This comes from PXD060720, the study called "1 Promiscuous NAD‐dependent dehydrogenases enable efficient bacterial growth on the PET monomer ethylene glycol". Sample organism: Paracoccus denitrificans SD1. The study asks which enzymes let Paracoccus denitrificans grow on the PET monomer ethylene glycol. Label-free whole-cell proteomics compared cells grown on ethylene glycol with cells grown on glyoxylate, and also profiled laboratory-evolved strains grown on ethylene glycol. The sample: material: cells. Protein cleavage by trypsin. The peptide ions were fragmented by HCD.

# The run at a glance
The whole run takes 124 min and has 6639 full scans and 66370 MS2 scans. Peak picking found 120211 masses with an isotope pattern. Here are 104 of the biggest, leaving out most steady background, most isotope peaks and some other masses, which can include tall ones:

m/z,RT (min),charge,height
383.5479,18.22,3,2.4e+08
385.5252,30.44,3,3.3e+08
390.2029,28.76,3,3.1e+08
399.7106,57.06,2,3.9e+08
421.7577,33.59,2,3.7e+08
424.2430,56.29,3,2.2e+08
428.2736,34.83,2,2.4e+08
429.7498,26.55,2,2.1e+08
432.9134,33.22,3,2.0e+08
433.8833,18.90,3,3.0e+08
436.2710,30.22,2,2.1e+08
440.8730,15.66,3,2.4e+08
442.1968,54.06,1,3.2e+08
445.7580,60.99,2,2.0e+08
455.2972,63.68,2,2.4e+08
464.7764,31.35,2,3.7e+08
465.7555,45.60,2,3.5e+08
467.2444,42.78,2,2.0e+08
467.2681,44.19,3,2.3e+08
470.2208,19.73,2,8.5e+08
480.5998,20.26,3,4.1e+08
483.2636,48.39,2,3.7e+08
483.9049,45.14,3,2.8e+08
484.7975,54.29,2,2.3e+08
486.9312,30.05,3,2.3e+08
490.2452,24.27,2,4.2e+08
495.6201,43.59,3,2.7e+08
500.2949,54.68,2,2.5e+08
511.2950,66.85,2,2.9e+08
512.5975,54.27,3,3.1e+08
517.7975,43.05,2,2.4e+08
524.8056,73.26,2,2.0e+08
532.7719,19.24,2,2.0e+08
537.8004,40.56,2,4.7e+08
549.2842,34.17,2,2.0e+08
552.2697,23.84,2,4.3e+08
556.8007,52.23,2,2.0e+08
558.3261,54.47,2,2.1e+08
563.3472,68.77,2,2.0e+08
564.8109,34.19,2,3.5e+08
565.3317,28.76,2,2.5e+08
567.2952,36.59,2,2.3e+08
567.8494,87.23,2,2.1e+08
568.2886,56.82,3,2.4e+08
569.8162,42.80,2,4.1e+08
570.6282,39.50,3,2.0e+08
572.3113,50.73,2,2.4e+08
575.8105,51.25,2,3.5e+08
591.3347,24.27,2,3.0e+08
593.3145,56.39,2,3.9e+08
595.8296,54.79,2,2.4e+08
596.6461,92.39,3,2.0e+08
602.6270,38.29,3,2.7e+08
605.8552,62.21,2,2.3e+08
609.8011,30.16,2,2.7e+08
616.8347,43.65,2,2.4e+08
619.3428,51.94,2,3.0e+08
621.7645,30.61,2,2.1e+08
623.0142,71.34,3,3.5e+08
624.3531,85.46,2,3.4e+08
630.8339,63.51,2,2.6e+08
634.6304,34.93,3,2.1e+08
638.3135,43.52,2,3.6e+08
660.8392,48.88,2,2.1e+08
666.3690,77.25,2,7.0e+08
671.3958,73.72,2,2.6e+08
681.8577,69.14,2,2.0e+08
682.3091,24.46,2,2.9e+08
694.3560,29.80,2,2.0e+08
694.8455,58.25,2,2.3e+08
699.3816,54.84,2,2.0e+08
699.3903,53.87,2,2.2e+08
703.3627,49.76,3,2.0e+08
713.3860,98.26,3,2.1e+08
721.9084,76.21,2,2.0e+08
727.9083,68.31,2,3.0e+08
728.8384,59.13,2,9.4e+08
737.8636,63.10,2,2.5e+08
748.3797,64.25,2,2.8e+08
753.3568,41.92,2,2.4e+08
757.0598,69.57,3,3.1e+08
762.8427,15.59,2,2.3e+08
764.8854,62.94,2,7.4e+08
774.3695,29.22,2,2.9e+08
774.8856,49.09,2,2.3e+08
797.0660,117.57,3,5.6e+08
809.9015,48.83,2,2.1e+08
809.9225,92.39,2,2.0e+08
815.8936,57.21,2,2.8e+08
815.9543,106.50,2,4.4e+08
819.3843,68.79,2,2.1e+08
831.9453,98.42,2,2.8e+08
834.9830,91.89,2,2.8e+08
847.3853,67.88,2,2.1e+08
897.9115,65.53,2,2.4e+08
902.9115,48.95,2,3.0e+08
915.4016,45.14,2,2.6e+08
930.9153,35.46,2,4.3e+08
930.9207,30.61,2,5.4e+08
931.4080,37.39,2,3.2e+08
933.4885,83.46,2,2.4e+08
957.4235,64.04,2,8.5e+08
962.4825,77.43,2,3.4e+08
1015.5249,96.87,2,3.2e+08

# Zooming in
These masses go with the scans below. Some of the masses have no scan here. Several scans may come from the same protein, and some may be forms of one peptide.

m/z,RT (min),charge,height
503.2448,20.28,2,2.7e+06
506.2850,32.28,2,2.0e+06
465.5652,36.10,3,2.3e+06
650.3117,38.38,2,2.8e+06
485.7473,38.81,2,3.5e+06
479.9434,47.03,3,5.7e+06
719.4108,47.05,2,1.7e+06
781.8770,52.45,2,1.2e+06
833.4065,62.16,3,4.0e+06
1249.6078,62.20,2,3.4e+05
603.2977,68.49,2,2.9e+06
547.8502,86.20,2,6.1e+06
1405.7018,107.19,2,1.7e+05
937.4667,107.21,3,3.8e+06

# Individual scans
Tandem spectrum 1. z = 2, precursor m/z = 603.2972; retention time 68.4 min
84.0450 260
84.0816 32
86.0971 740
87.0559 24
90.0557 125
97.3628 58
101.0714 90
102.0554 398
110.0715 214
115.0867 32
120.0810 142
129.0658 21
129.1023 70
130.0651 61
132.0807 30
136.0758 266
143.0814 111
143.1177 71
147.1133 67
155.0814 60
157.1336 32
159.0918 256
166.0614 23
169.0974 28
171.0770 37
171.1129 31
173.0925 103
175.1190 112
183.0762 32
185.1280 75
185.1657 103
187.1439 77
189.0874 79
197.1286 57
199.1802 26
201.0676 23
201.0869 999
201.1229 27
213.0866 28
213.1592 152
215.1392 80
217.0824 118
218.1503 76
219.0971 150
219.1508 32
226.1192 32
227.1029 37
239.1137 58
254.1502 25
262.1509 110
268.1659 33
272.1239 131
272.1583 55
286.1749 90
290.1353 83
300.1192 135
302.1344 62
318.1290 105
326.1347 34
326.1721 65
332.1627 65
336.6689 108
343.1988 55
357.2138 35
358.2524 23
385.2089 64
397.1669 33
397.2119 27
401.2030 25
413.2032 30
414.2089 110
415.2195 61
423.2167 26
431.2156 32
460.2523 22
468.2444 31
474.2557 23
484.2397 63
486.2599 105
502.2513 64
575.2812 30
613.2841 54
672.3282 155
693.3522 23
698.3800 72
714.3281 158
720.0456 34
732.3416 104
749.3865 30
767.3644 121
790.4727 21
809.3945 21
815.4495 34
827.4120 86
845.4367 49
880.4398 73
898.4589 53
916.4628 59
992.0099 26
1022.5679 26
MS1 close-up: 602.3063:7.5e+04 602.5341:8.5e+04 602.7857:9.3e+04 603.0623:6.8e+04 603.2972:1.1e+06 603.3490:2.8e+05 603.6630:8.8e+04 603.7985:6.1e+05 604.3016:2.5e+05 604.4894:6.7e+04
Best candidate: TDTLAETLAAEA
P(correct): 0.99
Source protein: Transcriptional regulator, GntR family (Pden_2752, A1B5P2)
Ions assigned: immonium E-18 84.05, immonium L/I 86.10, y1 90.06, immonium E 102.06, a2 189.09, y2-18 201.09, b2 217.08, y2 219.10, int(TLA-18) 268.17, y3-18 272.12, int(TLA) 286.17, y3 290.14, b3-18 300.12, int(AET) 302.13, b3 318.13, int(TLAA) 357.21, int(LAAE) 385.21, int(DTLA) 401.20, b4-18 413.20, int(TLAE) 415.22, b4 431.22, y5 474.26, b5-18 484.24, b5 502.25, b6-18 613.28, b7-18 714.33, b7 732.34, b8-18 827.41, b9-18 898.46, b9 916.46

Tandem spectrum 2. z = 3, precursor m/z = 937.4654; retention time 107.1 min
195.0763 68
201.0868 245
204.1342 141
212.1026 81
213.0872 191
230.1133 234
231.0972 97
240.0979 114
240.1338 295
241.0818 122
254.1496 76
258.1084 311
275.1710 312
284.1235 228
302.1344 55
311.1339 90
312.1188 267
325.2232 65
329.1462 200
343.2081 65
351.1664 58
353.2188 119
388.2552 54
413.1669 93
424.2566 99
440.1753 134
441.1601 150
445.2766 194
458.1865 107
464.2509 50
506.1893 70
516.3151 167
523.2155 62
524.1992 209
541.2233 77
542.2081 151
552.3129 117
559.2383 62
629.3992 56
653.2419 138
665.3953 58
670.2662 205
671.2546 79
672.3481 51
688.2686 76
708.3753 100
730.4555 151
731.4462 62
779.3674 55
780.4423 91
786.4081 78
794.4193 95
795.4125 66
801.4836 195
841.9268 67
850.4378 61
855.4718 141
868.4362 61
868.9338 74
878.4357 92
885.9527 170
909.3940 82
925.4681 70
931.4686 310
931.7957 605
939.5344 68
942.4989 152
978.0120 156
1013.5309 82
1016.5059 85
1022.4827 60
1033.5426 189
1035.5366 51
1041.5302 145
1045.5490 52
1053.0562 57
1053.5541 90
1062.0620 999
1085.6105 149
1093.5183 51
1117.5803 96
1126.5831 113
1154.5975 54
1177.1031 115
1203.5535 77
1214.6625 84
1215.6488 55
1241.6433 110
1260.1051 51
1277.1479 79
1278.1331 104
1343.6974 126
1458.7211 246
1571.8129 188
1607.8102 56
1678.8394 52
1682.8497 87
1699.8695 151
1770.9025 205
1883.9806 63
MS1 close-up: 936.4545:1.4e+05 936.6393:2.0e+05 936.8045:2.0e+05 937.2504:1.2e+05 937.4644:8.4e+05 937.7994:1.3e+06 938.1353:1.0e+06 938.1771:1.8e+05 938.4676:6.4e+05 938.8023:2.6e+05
Best candidate: QEAETEPAALAQLDEEFHATLAGIAGK
P(correct): 0.99
Source protein: Transcriptional regulator, GntR family (Pden_2752, A1B5P2)
Ions assigned: int(EA) 201.09, y2 204.13, int(ET-18) 213.09, a2 230.11, int(ET) 231.10, b2-18 240.10, int(PAA) 240.13, b2-17 241.08, b2 258.11, y3 275.17, int(AET-18) 284.12, int(AET) 302.13, b3-18 311.13, b3-17 312.12, b3 329.15, int(PAAL) 353.22, y4 388.26, int(PAALA) 424.26, b4-18 440.18, b4-17 441.16, y5 445.28, b4 458.19, y6 516.32, b5-18 541.22, b5-17 542.21, int(PAALAQ) 552.31, b5 559.24, y7 629.40, b6-18 670.27, b6-17 671.25, y13^2+ 672.35, y15^2+ 786.41, y9 801.48, y16-17^2+ 841.93, y16^2+ 850.44, y17^2+ 885.95, b9-18 909.39, parent-18^3+ 931.47, parent-17^3+ 931.80, y18^2+ 942.50, y19^2+ 978.01, y20^2+ 1013.53, b10-18 1022.48, y21-18^2+ 1053.06, y21-17^2+ 1053.55, y21^2+ 1062.06, y11 1085.61, b11-18 1093.52, y22-18^2+ 1117.58, y22^2+ 1126.58, y23^2+ 1177.10, b23-17^2+ 1203.55, y12 1214.66, b24-17^2+ 1260.11, y25^2+ 1277.15, y13 1343.70, y14 1458.72, y15 1571.81, y16-17 1682.85, y16 1699.87, y17 1770.90, y18 1883.98

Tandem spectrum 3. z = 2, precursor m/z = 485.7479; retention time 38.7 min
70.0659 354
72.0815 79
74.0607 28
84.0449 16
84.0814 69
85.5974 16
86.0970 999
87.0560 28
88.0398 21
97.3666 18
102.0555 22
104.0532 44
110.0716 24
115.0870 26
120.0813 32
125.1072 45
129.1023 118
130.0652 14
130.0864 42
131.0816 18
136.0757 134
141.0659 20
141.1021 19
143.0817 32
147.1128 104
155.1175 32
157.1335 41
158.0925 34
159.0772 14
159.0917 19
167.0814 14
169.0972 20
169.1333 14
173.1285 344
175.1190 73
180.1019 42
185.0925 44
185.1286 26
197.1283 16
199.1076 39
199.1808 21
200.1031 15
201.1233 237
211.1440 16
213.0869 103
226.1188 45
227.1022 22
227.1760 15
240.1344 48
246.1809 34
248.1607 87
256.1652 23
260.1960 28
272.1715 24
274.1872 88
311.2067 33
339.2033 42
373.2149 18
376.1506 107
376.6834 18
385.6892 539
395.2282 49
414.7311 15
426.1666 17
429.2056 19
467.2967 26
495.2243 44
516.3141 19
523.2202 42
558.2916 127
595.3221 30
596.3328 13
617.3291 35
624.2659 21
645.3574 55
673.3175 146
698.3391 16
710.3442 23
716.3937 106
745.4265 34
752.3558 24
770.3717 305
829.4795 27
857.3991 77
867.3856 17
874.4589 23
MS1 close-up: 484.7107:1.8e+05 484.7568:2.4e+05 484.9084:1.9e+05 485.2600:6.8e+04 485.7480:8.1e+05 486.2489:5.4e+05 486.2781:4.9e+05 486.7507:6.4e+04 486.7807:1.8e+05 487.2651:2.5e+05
Best candidate: LSPDYFTK
P(correct): 0.99
Source protein: Transcriptional regulator, GntR family (Pden_2752, A1B5P2)
Ions assigned: immonium P 70.07, immonium T 74.06, immonium K-17 84.08, immonium L/I 86.10, immonium D 88.04, immonium F 120.08, y1-18 129.10, y1-17 130.09, immonium Y 136.08, y1 147.11, int(SP-18) 167.08, a2 173.13, int(SP) 185.09, b2 201.12, int(PD) 213.09, y2 248.16, int(PDY) 376.15, y6-18^2+ 376.68, y6^2+ 385.69, y3 395.23, int(DYF) 426.17, y7^2+ 429.21, int(PDYF) 523.22, y4 558.29, int(PDYFT) 624.27, y5 673.32, y6-18 752.36, y6 770.37, y7 857.40
Looks chimeric with: AAIAEEIVR (2+), giving b2 143.08, y1 175.12, b3 256.17, y2 274.19, y4 516.31, y5 645.36, y6 716.39, y7 829.48

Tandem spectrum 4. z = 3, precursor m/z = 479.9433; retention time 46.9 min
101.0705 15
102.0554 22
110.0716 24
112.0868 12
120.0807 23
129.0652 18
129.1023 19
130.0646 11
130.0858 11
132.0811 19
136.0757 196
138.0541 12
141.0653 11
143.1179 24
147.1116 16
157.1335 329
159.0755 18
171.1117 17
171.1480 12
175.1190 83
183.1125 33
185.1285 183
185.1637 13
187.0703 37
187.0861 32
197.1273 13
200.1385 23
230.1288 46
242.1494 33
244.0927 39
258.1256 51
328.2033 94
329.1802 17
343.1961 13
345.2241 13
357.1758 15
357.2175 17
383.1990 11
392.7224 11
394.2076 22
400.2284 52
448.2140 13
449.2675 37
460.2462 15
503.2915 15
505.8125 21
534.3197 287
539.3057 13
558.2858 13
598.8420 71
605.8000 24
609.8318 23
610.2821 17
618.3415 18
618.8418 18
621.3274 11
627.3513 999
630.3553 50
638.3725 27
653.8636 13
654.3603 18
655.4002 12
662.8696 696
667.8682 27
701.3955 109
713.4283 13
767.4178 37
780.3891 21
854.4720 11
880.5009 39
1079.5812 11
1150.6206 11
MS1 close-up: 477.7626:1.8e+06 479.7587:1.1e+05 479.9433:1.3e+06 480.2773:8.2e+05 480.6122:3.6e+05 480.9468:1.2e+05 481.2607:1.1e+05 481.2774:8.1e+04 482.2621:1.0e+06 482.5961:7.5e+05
Best candidate: LAGEGLLEVRPQR
P(correct): 0.99
Source protein: Transcriptional regulator, GntR family (Pden_2752, A1B5P2)
Ions assigned: immonium Q 101.07, immonium E 102.06, immonium R-17 112.09, int(AG) 129.07, int(GL-28) 143.12, a2 157.13, int(GE-28) 159.08, int(GL) 171.11, y1 175.12, b2 185.13, int(GE) 187.07, b3 242.15, int(GEG) 244.09, y5^2+ 328.20, int(GEGL) 357.18, y6^2+ 392.72, y3 400.23, y7^2+ 449.27, y8^2+ 505.81, y9^2+ 534.32, y4-17 539.31, y10^2+ 598.84, y11-18^2+ 618.34, y11-17^2+ 618.84, y11^2+ 627.35, y5-17 638.37, y12-18^2+ 653.86, y12-17^2+ 654.36, y5 655.40, y12^2+ 662.87, y6-17 767.42, y7-17 880.50

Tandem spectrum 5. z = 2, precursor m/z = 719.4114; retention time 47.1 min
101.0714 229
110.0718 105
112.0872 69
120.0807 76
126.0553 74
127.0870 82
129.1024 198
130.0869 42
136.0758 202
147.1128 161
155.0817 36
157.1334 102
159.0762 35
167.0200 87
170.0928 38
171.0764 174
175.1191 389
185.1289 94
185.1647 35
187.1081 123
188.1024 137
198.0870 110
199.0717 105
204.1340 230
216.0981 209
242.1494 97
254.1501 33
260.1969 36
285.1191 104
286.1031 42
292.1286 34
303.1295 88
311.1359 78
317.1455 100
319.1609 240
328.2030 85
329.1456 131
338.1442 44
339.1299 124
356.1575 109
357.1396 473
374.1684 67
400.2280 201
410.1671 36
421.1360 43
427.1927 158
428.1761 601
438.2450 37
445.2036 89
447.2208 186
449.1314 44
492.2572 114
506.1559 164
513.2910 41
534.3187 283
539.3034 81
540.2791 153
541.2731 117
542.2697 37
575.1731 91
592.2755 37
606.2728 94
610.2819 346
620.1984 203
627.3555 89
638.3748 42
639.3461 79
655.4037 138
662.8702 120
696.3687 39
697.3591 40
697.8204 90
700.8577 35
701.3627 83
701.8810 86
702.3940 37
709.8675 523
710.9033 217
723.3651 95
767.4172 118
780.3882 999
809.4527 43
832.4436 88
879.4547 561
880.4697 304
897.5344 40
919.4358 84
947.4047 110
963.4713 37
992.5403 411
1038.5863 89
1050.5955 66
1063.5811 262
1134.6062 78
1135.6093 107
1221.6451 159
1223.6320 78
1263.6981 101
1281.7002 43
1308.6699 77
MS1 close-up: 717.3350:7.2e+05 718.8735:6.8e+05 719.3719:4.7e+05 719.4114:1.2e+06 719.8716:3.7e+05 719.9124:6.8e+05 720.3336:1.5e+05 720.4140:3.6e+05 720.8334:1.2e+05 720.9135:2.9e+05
The same neutral mass as scan 4, at another charge and at about the same time. The peaks in common include that scan's b2, b3, y1, y3, y5, y9^2+, y11^2+ and y12^2+.
Best candidate: LAGEGLLEVRPQR
P(correct): 0.99
Source protein: Transcriptional regulator, GntR family (Pden_2752, A1B5P2)
Ions assigned: immonium Q 101.07, immonium R-17 112.09, a2 157.13, y1 175.12, b2 185.13, b3 242.15, y3 400.23, y9^2+ 534.32, y4-17 539.30, y11^2+ 627.36, y5-17 638.37, y5 655.40, y12^2+ 662.87, parent-17^2+ 710.90, y6-17 767.42, y7 897.53, b10 1038.59, y9-17 1050.60, b12 1263.70
Looks chimeric with: QSSAALVGLYQDGK (2+), giving y1 147.11, y2 204.13, b2 216.10, b3 303.13, y3 319.16, b4 374.17, b5 445.20, y4 447.22, y5 610.28, y6 723.37, y7 780.39, y8 879.45, y9 992.54, y10 1063.58, y12 1221.65

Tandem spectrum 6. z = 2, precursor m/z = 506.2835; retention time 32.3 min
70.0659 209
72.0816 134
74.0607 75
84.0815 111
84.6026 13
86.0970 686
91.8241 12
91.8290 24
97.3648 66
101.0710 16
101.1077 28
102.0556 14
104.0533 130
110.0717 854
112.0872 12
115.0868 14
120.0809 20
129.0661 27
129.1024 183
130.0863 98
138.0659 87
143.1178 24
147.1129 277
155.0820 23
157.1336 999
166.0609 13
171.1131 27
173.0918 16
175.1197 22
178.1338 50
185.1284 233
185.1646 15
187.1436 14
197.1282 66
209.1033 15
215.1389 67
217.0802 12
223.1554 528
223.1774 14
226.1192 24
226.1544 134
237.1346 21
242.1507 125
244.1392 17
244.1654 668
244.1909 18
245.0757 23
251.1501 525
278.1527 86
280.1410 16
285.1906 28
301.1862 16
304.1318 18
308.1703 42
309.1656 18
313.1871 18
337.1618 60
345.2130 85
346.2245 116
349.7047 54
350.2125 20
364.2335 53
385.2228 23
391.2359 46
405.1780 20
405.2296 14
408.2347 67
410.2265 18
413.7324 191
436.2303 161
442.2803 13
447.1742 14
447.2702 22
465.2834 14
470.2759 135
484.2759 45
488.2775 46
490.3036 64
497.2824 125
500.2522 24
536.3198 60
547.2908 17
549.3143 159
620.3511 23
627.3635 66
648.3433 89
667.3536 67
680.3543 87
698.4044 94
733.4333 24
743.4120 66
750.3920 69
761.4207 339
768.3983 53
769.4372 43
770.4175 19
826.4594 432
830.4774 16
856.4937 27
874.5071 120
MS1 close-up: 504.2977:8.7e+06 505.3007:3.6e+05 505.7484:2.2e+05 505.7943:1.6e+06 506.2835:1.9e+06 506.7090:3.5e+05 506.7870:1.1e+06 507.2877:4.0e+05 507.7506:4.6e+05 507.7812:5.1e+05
Best candidate: HLLTAMTPK
P(correct): 0.90
Source protein: Transcriptional regulator, GntR family (Pden_2752, A1B5P2)
Ions assigned: immonium P 70.07, immonium T 74.06, immonium K-17 84.08, immonium L/I 86.10, immonium K 101.11, immonium M 104.05, immonium H 110.07, y1-18 129.10, y1-17 130.09, y1 147.11, int(TA-18) 155.08, int(TA) 173.09, int(LT-28) 187.14, int(LT-18) 197.13, int(LT) 215.14, a2 223.16, y2-18 226.15, y2 244.17, b2 251.15, int(TAM) 304.13, y3 345.21, b3-18 346.22, b3 364.23, int(TAMT) 405.18, b4-18 447.27, b4 465.28, parent-18^2+ 497.28, b5 536.32, y5 547.29, y6 648.34, b6 667.35, y7-18 743.41, b7-18 750.39, y7 761.42, b7 768.40, y8-18 856.49, y8 874.51

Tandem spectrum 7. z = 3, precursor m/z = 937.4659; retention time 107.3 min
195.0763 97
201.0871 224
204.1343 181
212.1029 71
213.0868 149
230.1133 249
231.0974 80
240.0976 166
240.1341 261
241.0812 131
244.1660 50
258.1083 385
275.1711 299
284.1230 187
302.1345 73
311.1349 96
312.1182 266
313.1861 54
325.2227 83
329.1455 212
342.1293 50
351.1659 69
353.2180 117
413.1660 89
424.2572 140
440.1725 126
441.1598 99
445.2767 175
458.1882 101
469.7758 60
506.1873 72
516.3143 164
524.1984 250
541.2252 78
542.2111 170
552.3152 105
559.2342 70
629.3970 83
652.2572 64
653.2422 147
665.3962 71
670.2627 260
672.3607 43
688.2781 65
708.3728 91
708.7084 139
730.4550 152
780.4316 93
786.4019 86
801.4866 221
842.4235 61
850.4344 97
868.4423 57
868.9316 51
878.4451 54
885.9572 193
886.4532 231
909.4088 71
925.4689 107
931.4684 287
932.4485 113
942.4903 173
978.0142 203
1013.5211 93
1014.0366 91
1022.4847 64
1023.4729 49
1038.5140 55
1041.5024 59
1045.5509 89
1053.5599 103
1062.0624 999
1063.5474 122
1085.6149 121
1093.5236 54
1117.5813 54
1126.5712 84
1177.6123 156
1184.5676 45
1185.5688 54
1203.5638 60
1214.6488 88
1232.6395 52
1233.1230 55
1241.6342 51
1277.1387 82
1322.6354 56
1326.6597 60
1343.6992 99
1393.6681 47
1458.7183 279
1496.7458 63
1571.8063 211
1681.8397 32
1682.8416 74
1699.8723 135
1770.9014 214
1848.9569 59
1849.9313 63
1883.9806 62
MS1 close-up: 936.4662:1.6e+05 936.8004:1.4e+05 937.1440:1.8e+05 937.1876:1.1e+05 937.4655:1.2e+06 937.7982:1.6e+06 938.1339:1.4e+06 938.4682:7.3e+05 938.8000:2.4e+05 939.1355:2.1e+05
The same precursor as scan 2 and at about the same time. The peaks in common include scan 2's y17^2+, y18, y18^2+, y19^2+, y20^2+, y21^2+, y22^2+ and y25^2+.
Best candidate: QEAETEPAALAQLDEEFHATLAGIAGK
P(correct): 0.99
Source protein: Transcriptional regulator, GntR family (Pden_2752, A1B5P2)
Ions assigned: int(EA) 201.09, y2 204.13, int(ET-18) 213.09, a2 230.11, int(ET) 231.10, b2-18 240.10, int(PAA) 240.13, b2-17 241.08, b2 258.11, y3 275.17, int(AET-18) 284.12, int(AET) 302.13, b3-18 311.13, b3-17 312.12, int(LAQ) 313.19, b3 329.15, int(PAAL) 353.22, int(PAALA) 424.26, b4-18 440.17, b4-17 441.16, y5 445.28, b4 458.19, y10^2+ 469.78, y6 516.31, b5-18 541.23, b5-17 542.21, int(PAALAQ) 552.32, b5 559.23, y7 629.40, b6-18 670.26, y13^2+ 672.36, b6 688.28, y8 730.46, y15^2+ 786.40, y9 801.49, y16^2+ 850.43, y17^2+ 885.96, y17^2+ 13C 886.45, b9-18 909.41, parent-18^3+ 931.47, y18^2+ 942.49, y19^2+ 978.01, y20^2+ 1013.52, b10-18 1022.48, b10-17 1023.47, y21-17^2+ 1053.56, y21^2+ 1062.06, y11 1085.61, b11-18 1093.52, y22-18^2+ 1117.58, y22^2+ 1126.57, b23-17^2+ 1203.56, y12 1214.65, y24-18^2+ 1232.64, y24-17^2+ 1233.12, y24^2+ 1241.63, y25^2+ 1277.14, y13-17 1326.66, y13 1343.70, y14 1458.72, y15 1571.81, y16-18 1681.84, y16-17 1682.84, y16 1699.87, y17 1770.90, y18 1883.98

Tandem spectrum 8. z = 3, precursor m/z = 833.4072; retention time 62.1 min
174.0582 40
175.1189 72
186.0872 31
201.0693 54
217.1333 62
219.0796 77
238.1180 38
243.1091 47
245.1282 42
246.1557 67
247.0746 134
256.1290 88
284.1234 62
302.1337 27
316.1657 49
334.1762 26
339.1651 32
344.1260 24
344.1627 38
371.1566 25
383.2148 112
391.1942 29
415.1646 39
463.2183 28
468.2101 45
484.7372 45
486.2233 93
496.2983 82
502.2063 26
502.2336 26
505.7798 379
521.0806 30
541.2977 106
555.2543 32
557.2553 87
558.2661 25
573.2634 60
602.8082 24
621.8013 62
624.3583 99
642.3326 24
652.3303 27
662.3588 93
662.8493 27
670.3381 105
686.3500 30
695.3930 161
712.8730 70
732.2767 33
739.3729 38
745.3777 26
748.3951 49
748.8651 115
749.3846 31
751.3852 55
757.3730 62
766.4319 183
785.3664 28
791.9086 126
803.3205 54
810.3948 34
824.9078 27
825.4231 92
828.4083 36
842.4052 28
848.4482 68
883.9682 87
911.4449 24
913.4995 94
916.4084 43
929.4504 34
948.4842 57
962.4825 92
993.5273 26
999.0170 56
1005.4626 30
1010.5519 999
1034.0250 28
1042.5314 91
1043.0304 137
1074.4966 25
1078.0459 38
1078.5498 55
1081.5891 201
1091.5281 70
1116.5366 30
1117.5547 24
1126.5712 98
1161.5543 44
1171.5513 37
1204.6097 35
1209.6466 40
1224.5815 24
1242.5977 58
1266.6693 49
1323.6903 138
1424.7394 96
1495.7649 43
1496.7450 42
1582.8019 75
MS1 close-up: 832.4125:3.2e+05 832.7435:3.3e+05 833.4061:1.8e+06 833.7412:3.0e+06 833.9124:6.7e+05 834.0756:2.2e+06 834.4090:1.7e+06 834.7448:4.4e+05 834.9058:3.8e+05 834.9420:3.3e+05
Best candidate: MDPASTEALSATGGQAPFAAQLHAR
P(correct): 0.99
Source protein: Transcriptional regulator, GntR family (Pden_2752, A1B5P2)
Ions assigned: y1 175.12, int(GQ) 186.09, int(PF-28) 217.13, a2 219.08, int(PAS-18) 238.12, int(GGQ) 243.11, int(PF) 245.13, y2 246.16, b2 247.07, int(PAS) 256.13, int(DPA) 284.12, int(TEA) 302.13, int(APF) 316.17, b3 344.13, int(DPAS) 371.16, y3 383.21, b4 415.16, y4 496.30, y9^2+ 505.78, y10^2+ 541.30, int(PASTEA) 557.26, y5 624.36, y6 695.39, y14^2+ 712.87, y15^2+ 748.40, y23^3+ 751.39, y7 766.43, y16^2+ 791.91, b8 803.32, y17^2+ 848.45, y18^2+ 883.97, y8 913.50, b9 916.41, y19^2+ 948.48, y9-17 993.53, y20^2+ 999.02, y9 1010.55, y21-17^2+ 1034.03, y21^2+ 1042.53, y21^2+ 13C 1043.03, y22^2+ 1078.05, y22^2+ 13C 1078.55, y10 1081.59, y23^2+ 1126.57, y11 1209.65, y12 1266.67, y13 1323.69, y14 1424.74, y15 1495.76, y16 1582.80
Looks chimeric with: AVYELEHYGVPFSR (2+), giving b3 334.18, b4 463.22, y6 662.36, y7 825.42, b7 842.41, y8 962.48, b8 1005.46, y9 1091.53, b10 1161.55, y10 1204.61

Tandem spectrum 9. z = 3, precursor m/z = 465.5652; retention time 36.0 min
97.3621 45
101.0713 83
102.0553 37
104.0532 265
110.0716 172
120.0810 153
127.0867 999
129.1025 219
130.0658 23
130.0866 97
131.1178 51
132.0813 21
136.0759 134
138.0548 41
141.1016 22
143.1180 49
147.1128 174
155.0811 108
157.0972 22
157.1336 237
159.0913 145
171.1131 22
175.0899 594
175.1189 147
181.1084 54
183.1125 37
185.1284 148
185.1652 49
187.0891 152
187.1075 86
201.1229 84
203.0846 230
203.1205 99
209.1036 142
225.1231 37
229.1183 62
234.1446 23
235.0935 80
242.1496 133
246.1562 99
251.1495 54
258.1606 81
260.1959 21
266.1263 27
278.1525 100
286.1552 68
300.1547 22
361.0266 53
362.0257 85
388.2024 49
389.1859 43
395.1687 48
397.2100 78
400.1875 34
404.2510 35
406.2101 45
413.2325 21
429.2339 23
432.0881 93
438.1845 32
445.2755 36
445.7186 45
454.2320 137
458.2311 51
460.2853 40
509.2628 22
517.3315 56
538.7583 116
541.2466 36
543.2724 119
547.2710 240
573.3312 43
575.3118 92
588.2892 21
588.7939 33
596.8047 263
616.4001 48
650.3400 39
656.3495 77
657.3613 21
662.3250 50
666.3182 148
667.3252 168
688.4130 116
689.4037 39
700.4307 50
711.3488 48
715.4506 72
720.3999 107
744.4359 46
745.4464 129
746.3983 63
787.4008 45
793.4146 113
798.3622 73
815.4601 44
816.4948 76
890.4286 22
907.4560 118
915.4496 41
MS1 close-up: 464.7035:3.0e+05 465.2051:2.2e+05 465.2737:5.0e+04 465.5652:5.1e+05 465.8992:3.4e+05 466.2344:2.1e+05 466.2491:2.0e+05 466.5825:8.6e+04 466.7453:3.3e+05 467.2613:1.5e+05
Best candidate: AMVWNHLHQMK
P(correct): 0.99
Source protein: Transcriptional regulator, GntR family (Pden_2752, A1B5P2)
Ions assigned: immonium Q 101.07, immonium M 104.05, immonium H 110.07, y1-18 129.10, y1-17 130.09, y1 147.11, immonium W 159.09, a2 175.09, b2 203.08, y2 278.15, y3-18 388.20, y3-17 389.19, y6^2+ 397.21, y3 406.21, int(WNH) 438.18, y7-17^2+ 445.72, y7^2+ 454.23, y8-17^2+ 538.76, y4 543.27, y8^2+ 547.27, y9-17^2+ 588.29, y9^2+ 596.80, y5 656.35, y10^2+ 662.33, y6 793.41, y7-17 890.43, y7 907.46
Looks chimeric with: LAEVIAVSK (2+), giving b2 185.13, y2 234.14, y4 404.25, y5 517.33, y6 616.40, y7 745.45

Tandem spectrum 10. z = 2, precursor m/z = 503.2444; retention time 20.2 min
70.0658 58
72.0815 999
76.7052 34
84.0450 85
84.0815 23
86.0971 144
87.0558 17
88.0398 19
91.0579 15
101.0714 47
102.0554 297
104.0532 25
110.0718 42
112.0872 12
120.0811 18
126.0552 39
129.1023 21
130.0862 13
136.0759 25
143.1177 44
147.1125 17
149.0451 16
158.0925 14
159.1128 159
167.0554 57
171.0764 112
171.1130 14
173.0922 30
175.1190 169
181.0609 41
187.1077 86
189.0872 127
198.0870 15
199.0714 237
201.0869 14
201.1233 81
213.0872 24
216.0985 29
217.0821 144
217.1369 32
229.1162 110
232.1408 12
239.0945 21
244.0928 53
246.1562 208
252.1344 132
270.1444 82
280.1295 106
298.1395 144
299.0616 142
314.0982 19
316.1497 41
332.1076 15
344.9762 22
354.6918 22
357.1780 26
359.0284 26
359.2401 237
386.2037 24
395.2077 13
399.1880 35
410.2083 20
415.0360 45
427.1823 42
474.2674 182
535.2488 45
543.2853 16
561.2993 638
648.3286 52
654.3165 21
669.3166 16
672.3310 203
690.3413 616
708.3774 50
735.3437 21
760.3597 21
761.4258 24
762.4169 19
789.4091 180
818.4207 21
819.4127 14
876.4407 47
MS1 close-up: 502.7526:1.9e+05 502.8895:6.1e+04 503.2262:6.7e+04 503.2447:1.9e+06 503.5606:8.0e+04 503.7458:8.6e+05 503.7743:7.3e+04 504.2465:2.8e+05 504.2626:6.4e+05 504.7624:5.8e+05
Best candidate: ESVESDIAR
P(correct): 0.99
Source protein: Transcriptional regulator, GntR family (Pden_2752, A1B5P2)
Ions assigned: immonium V 72.08, immonium E-18 84.05, immonium L/I 86.10, immonium D 88.04, a1 102.06, immonium R-17 112.09, y1-17 158.09, int(SV-28) 159.11, y1 175.12, int(SV) 187.11, a2 189.09, b2-18 199.07, int(VE-28) 201.12, b2 217.08, int(VE) 229.12, y2 246.16, b3-18 298.14, int(ESD-18) 314.10, b3 316.15, int(ESD) 332.11, y3 359.24, y7-18^2+ 386.20, y7^2+ 395.21, b4-18 427.18, y4 474.27, y5-18 543.29, y5 561.30, y6-18 672.33, y6 690.34, y7 789.41, y8 876.44

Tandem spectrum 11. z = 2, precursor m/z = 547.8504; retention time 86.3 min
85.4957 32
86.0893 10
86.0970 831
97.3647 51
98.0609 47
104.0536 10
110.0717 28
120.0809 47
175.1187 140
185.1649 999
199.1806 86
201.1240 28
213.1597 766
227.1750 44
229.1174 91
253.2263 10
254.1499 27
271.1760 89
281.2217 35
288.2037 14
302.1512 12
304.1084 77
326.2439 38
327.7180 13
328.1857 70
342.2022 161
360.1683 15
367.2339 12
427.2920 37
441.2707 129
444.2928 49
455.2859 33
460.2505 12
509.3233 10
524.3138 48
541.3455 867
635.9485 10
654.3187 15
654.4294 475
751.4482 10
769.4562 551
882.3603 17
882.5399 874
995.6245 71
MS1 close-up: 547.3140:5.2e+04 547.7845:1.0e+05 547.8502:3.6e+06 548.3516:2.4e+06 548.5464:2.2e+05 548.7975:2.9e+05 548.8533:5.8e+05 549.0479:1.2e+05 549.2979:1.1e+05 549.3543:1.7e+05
Best candidate: VLLDLPGVLR
P(correct): 0.99
Source protein: Transcriptional regulator, GntR family (Pden_2752, A1B5P2)
Ions assigned: immonium L/I 86.10, y1 175.12, a2 185.16, int(LL-28) 199.18, int(LD-28) 201.12, b2 213.16, int(LL) 227.18, int(LD) 229.12, int(PGV) 254.15, y5^2+ 271.18, y2 288.20, b3 326.24, y6^2+ 327.72, int(LLD) 342.20, int(LPGV) 367.23, b4 441.27, y4 444.29, int(LLDL) 455.29, y5-17 524.31, y5 541.35, y6 654.43, y7-18 751.45, y7 769.46, y8 882.54, y9 995.62

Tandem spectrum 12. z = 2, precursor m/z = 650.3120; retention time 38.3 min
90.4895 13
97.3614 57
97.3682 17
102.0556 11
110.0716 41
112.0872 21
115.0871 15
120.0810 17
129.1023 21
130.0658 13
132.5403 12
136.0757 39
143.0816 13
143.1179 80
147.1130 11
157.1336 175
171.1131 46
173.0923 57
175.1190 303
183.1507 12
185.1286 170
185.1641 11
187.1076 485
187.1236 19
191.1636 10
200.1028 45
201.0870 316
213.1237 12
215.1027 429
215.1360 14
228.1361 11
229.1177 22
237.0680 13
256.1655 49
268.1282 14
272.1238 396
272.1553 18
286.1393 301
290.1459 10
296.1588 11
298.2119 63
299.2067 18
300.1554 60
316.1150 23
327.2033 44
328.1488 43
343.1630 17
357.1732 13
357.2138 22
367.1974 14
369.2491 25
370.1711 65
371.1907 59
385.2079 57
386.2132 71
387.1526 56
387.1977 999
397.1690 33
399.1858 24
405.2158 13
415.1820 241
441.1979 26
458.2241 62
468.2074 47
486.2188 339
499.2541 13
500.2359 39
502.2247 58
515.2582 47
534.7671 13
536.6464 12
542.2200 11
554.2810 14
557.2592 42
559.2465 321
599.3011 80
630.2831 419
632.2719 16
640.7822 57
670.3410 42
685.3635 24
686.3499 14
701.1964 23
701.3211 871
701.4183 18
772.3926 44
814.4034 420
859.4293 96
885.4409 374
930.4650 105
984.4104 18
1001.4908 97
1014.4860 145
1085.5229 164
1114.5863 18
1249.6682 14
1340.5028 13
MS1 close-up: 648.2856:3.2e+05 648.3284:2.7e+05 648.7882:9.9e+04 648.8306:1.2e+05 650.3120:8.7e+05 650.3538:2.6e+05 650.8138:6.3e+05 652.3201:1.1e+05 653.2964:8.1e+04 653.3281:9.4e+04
Best candidate: DVAEAIAAGDPDR
P(correct): 0.99
Source protein: Transcriptional regulator, GntR family (Pden_2752, A1B5P2)
Ions assigned: immonium E 102.06, immonium R-17 112.09, int(AA-28) 115.09, int(AA) 143.08, int(VA-28) 143.12, int(AI-28) 157.13, int(VA) 171.11, int(AE-28) 173.09, y1 175.12, int(AI) 185.13, a2 187.11, int(AAG) 200.10, int(AE) 201.09, b2 215.10, int(AIA) 256.17, b3-18 268.13, int(AEA) 272.12, b3 286.14, y2 290.15, int(VAE) 300.16, int(AIAA) 327.20, y3-17 370.17, int(VAEA) 371.19, int(AEAI) 385.21, y3 387.20, b4-18 397.17, b4 415.18, a5 458.22, b5-18 468.21, b5 486.22, y4 502.22, y5-17 542.22, y5 559.25, b6 599.30, y6 630.28, b7 670.34, y7 701.32, y8 814.40, y9 885.44, y10 1014.49, y11 1085.52

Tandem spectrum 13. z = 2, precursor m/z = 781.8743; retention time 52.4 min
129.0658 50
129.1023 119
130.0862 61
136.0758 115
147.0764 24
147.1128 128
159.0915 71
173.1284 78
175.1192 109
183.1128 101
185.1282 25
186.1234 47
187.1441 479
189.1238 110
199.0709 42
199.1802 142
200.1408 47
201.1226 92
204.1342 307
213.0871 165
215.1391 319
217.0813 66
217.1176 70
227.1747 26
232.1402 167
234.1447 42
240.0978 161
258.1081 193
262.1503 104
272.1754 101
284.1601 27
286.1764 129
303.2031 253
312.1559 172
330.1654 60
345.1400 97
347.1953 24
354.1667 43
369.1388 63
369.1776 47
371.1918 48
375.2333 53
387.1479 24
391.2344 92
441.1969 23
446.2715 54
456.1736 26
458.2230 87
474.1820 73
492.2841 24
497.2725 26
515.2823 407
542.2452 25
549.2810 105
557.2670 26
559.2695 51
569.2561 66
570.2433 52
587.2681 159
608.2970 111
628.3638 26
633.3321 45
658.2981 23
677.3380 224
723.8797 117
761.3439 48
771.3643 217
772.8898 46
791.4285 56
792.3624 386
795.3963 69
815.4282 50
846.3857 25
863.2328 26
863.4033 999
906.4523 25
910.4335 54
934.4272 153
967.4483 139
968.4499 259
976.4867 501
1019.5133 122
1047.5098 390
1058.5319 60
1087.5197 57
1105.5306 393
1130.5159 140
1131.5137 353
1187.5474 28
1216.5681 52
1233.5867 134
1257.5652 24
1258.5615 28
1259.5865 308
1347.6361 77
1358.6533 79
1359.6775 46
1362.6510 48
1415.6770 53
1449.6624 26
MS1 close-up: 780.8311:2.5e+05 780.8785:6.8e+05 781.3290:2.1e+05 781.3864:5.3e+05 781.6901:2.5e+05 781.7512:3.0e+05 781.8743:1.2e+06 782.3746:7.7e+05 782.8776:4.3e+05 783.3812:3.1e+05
Best candidate: LSEQEIADQCALSR
P(correct): 0.90
Source protein: Transcriptional regulator, GntR family (Pden_2752, A1B5P2)
Ions assigned: a2 173.13, y1 175.12, b2-18 183.11, b2 201.12, y2 262.15, b3-18 312.16, b3 330.17, int(SEQ) 345.14, int(EQE-18) 369.14, int(QEI) 371.19, y3 375.23, int(EQE) 387.15, b4-17 441.20, y4 446.27, b4 458.22, int(SEQE) 474.18, y5 549.28, a5 559.27, b5-18 569.26, b5-17 570.24, b5 587.27, y11-18^2+ 608.30, y6 677.34, y7 792.36, y8 863.40, y9 976.49, y10-18 1087.52, y10 1105.53, y11-17 1216.57, y11 1233.59, y13 1449.66
Looks chimeric with: DRGVEVDYLPDVGK (2+), giving y1 147.11, y2 204.13, y3 303.20, y5 515.28, b5 557.27, y6 628.36, b7 771.36, y7 791.43, y8 906.45, b8 934.43, b9 1047.51, b11 1259.59, b12 1358.65, b13 1415.68

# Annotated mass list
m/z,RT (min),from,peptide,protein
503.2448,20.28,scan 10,ESVESDIAR,"Transcriptional regulator, GntR family (A1B5P2)"
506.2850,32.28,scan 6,HLLTAMTPK,"Transcriptional regulator, GntR family (A1B5P2)"
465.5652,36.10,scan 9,AMVWNHLHQMK,"Transcriptional regulator, GntR family (A1B5P2)"
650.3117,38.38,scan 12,DVAEAIAAGDPDR,"Transcriptional regulator, GntR family (A1B5P2)"
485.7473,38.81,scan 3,LSPDYFTK,"Transcriptional regulator, GntR family (A1B5P2)"
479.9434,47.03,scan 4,LAGEGLLEVRPQR,"Transcriptional regulator, GntR family (A1B5P2)"
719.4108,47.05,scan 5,LAGEGLLEVRPQR,"Transcriptional regulator, GntR family (A1B5P2)"
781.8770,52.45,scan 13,LSEQEIADQCALSR,"Transcriptional regulator, GntR family (A1B5P2)"
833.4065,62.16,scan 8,MDPASTEALSATGGQAPFAAQLHAR,"Transcriptional regulator, GntR family (A1B5P2)"
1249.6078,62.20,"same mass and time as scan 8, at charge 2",MDPASTEALSATGGQAPFAAQLHAR,"Transcriptional regulator, GntR family (A1B5P2)"
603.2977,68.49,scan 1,TDTLAETLAAEA,"Transcriptional regulator, GntR family (A1B5P2)"
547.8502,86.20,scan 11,VLLDLPGVLR,"Transcriptional regulator, GntR family (A1B5P2)"
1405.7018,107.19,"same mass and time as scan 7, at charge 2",QEAETEPAALAQLDEEFHATLAGIAGK,"Transcriptional regulator, GntR family (A1B5P2)"
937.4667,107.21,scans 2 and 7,QEAETEPAALAQLDEEFHATLAGIAGK,"Transcriptional regulator, GntR family (A1B5P2)"

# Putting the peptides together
- Scans 1, 2, 3, 4, 5, 6, 7, 8, 9, 10, 11, 12 and 13: 11 peptides of Transcriptional regulator, GntR family (Pden_2752, A1B5P2). These scans cover residues 1-25, 41-54, 64-76, 96-104, 125-162, 170-178, 187-199 and 211-240 of its 240 residues.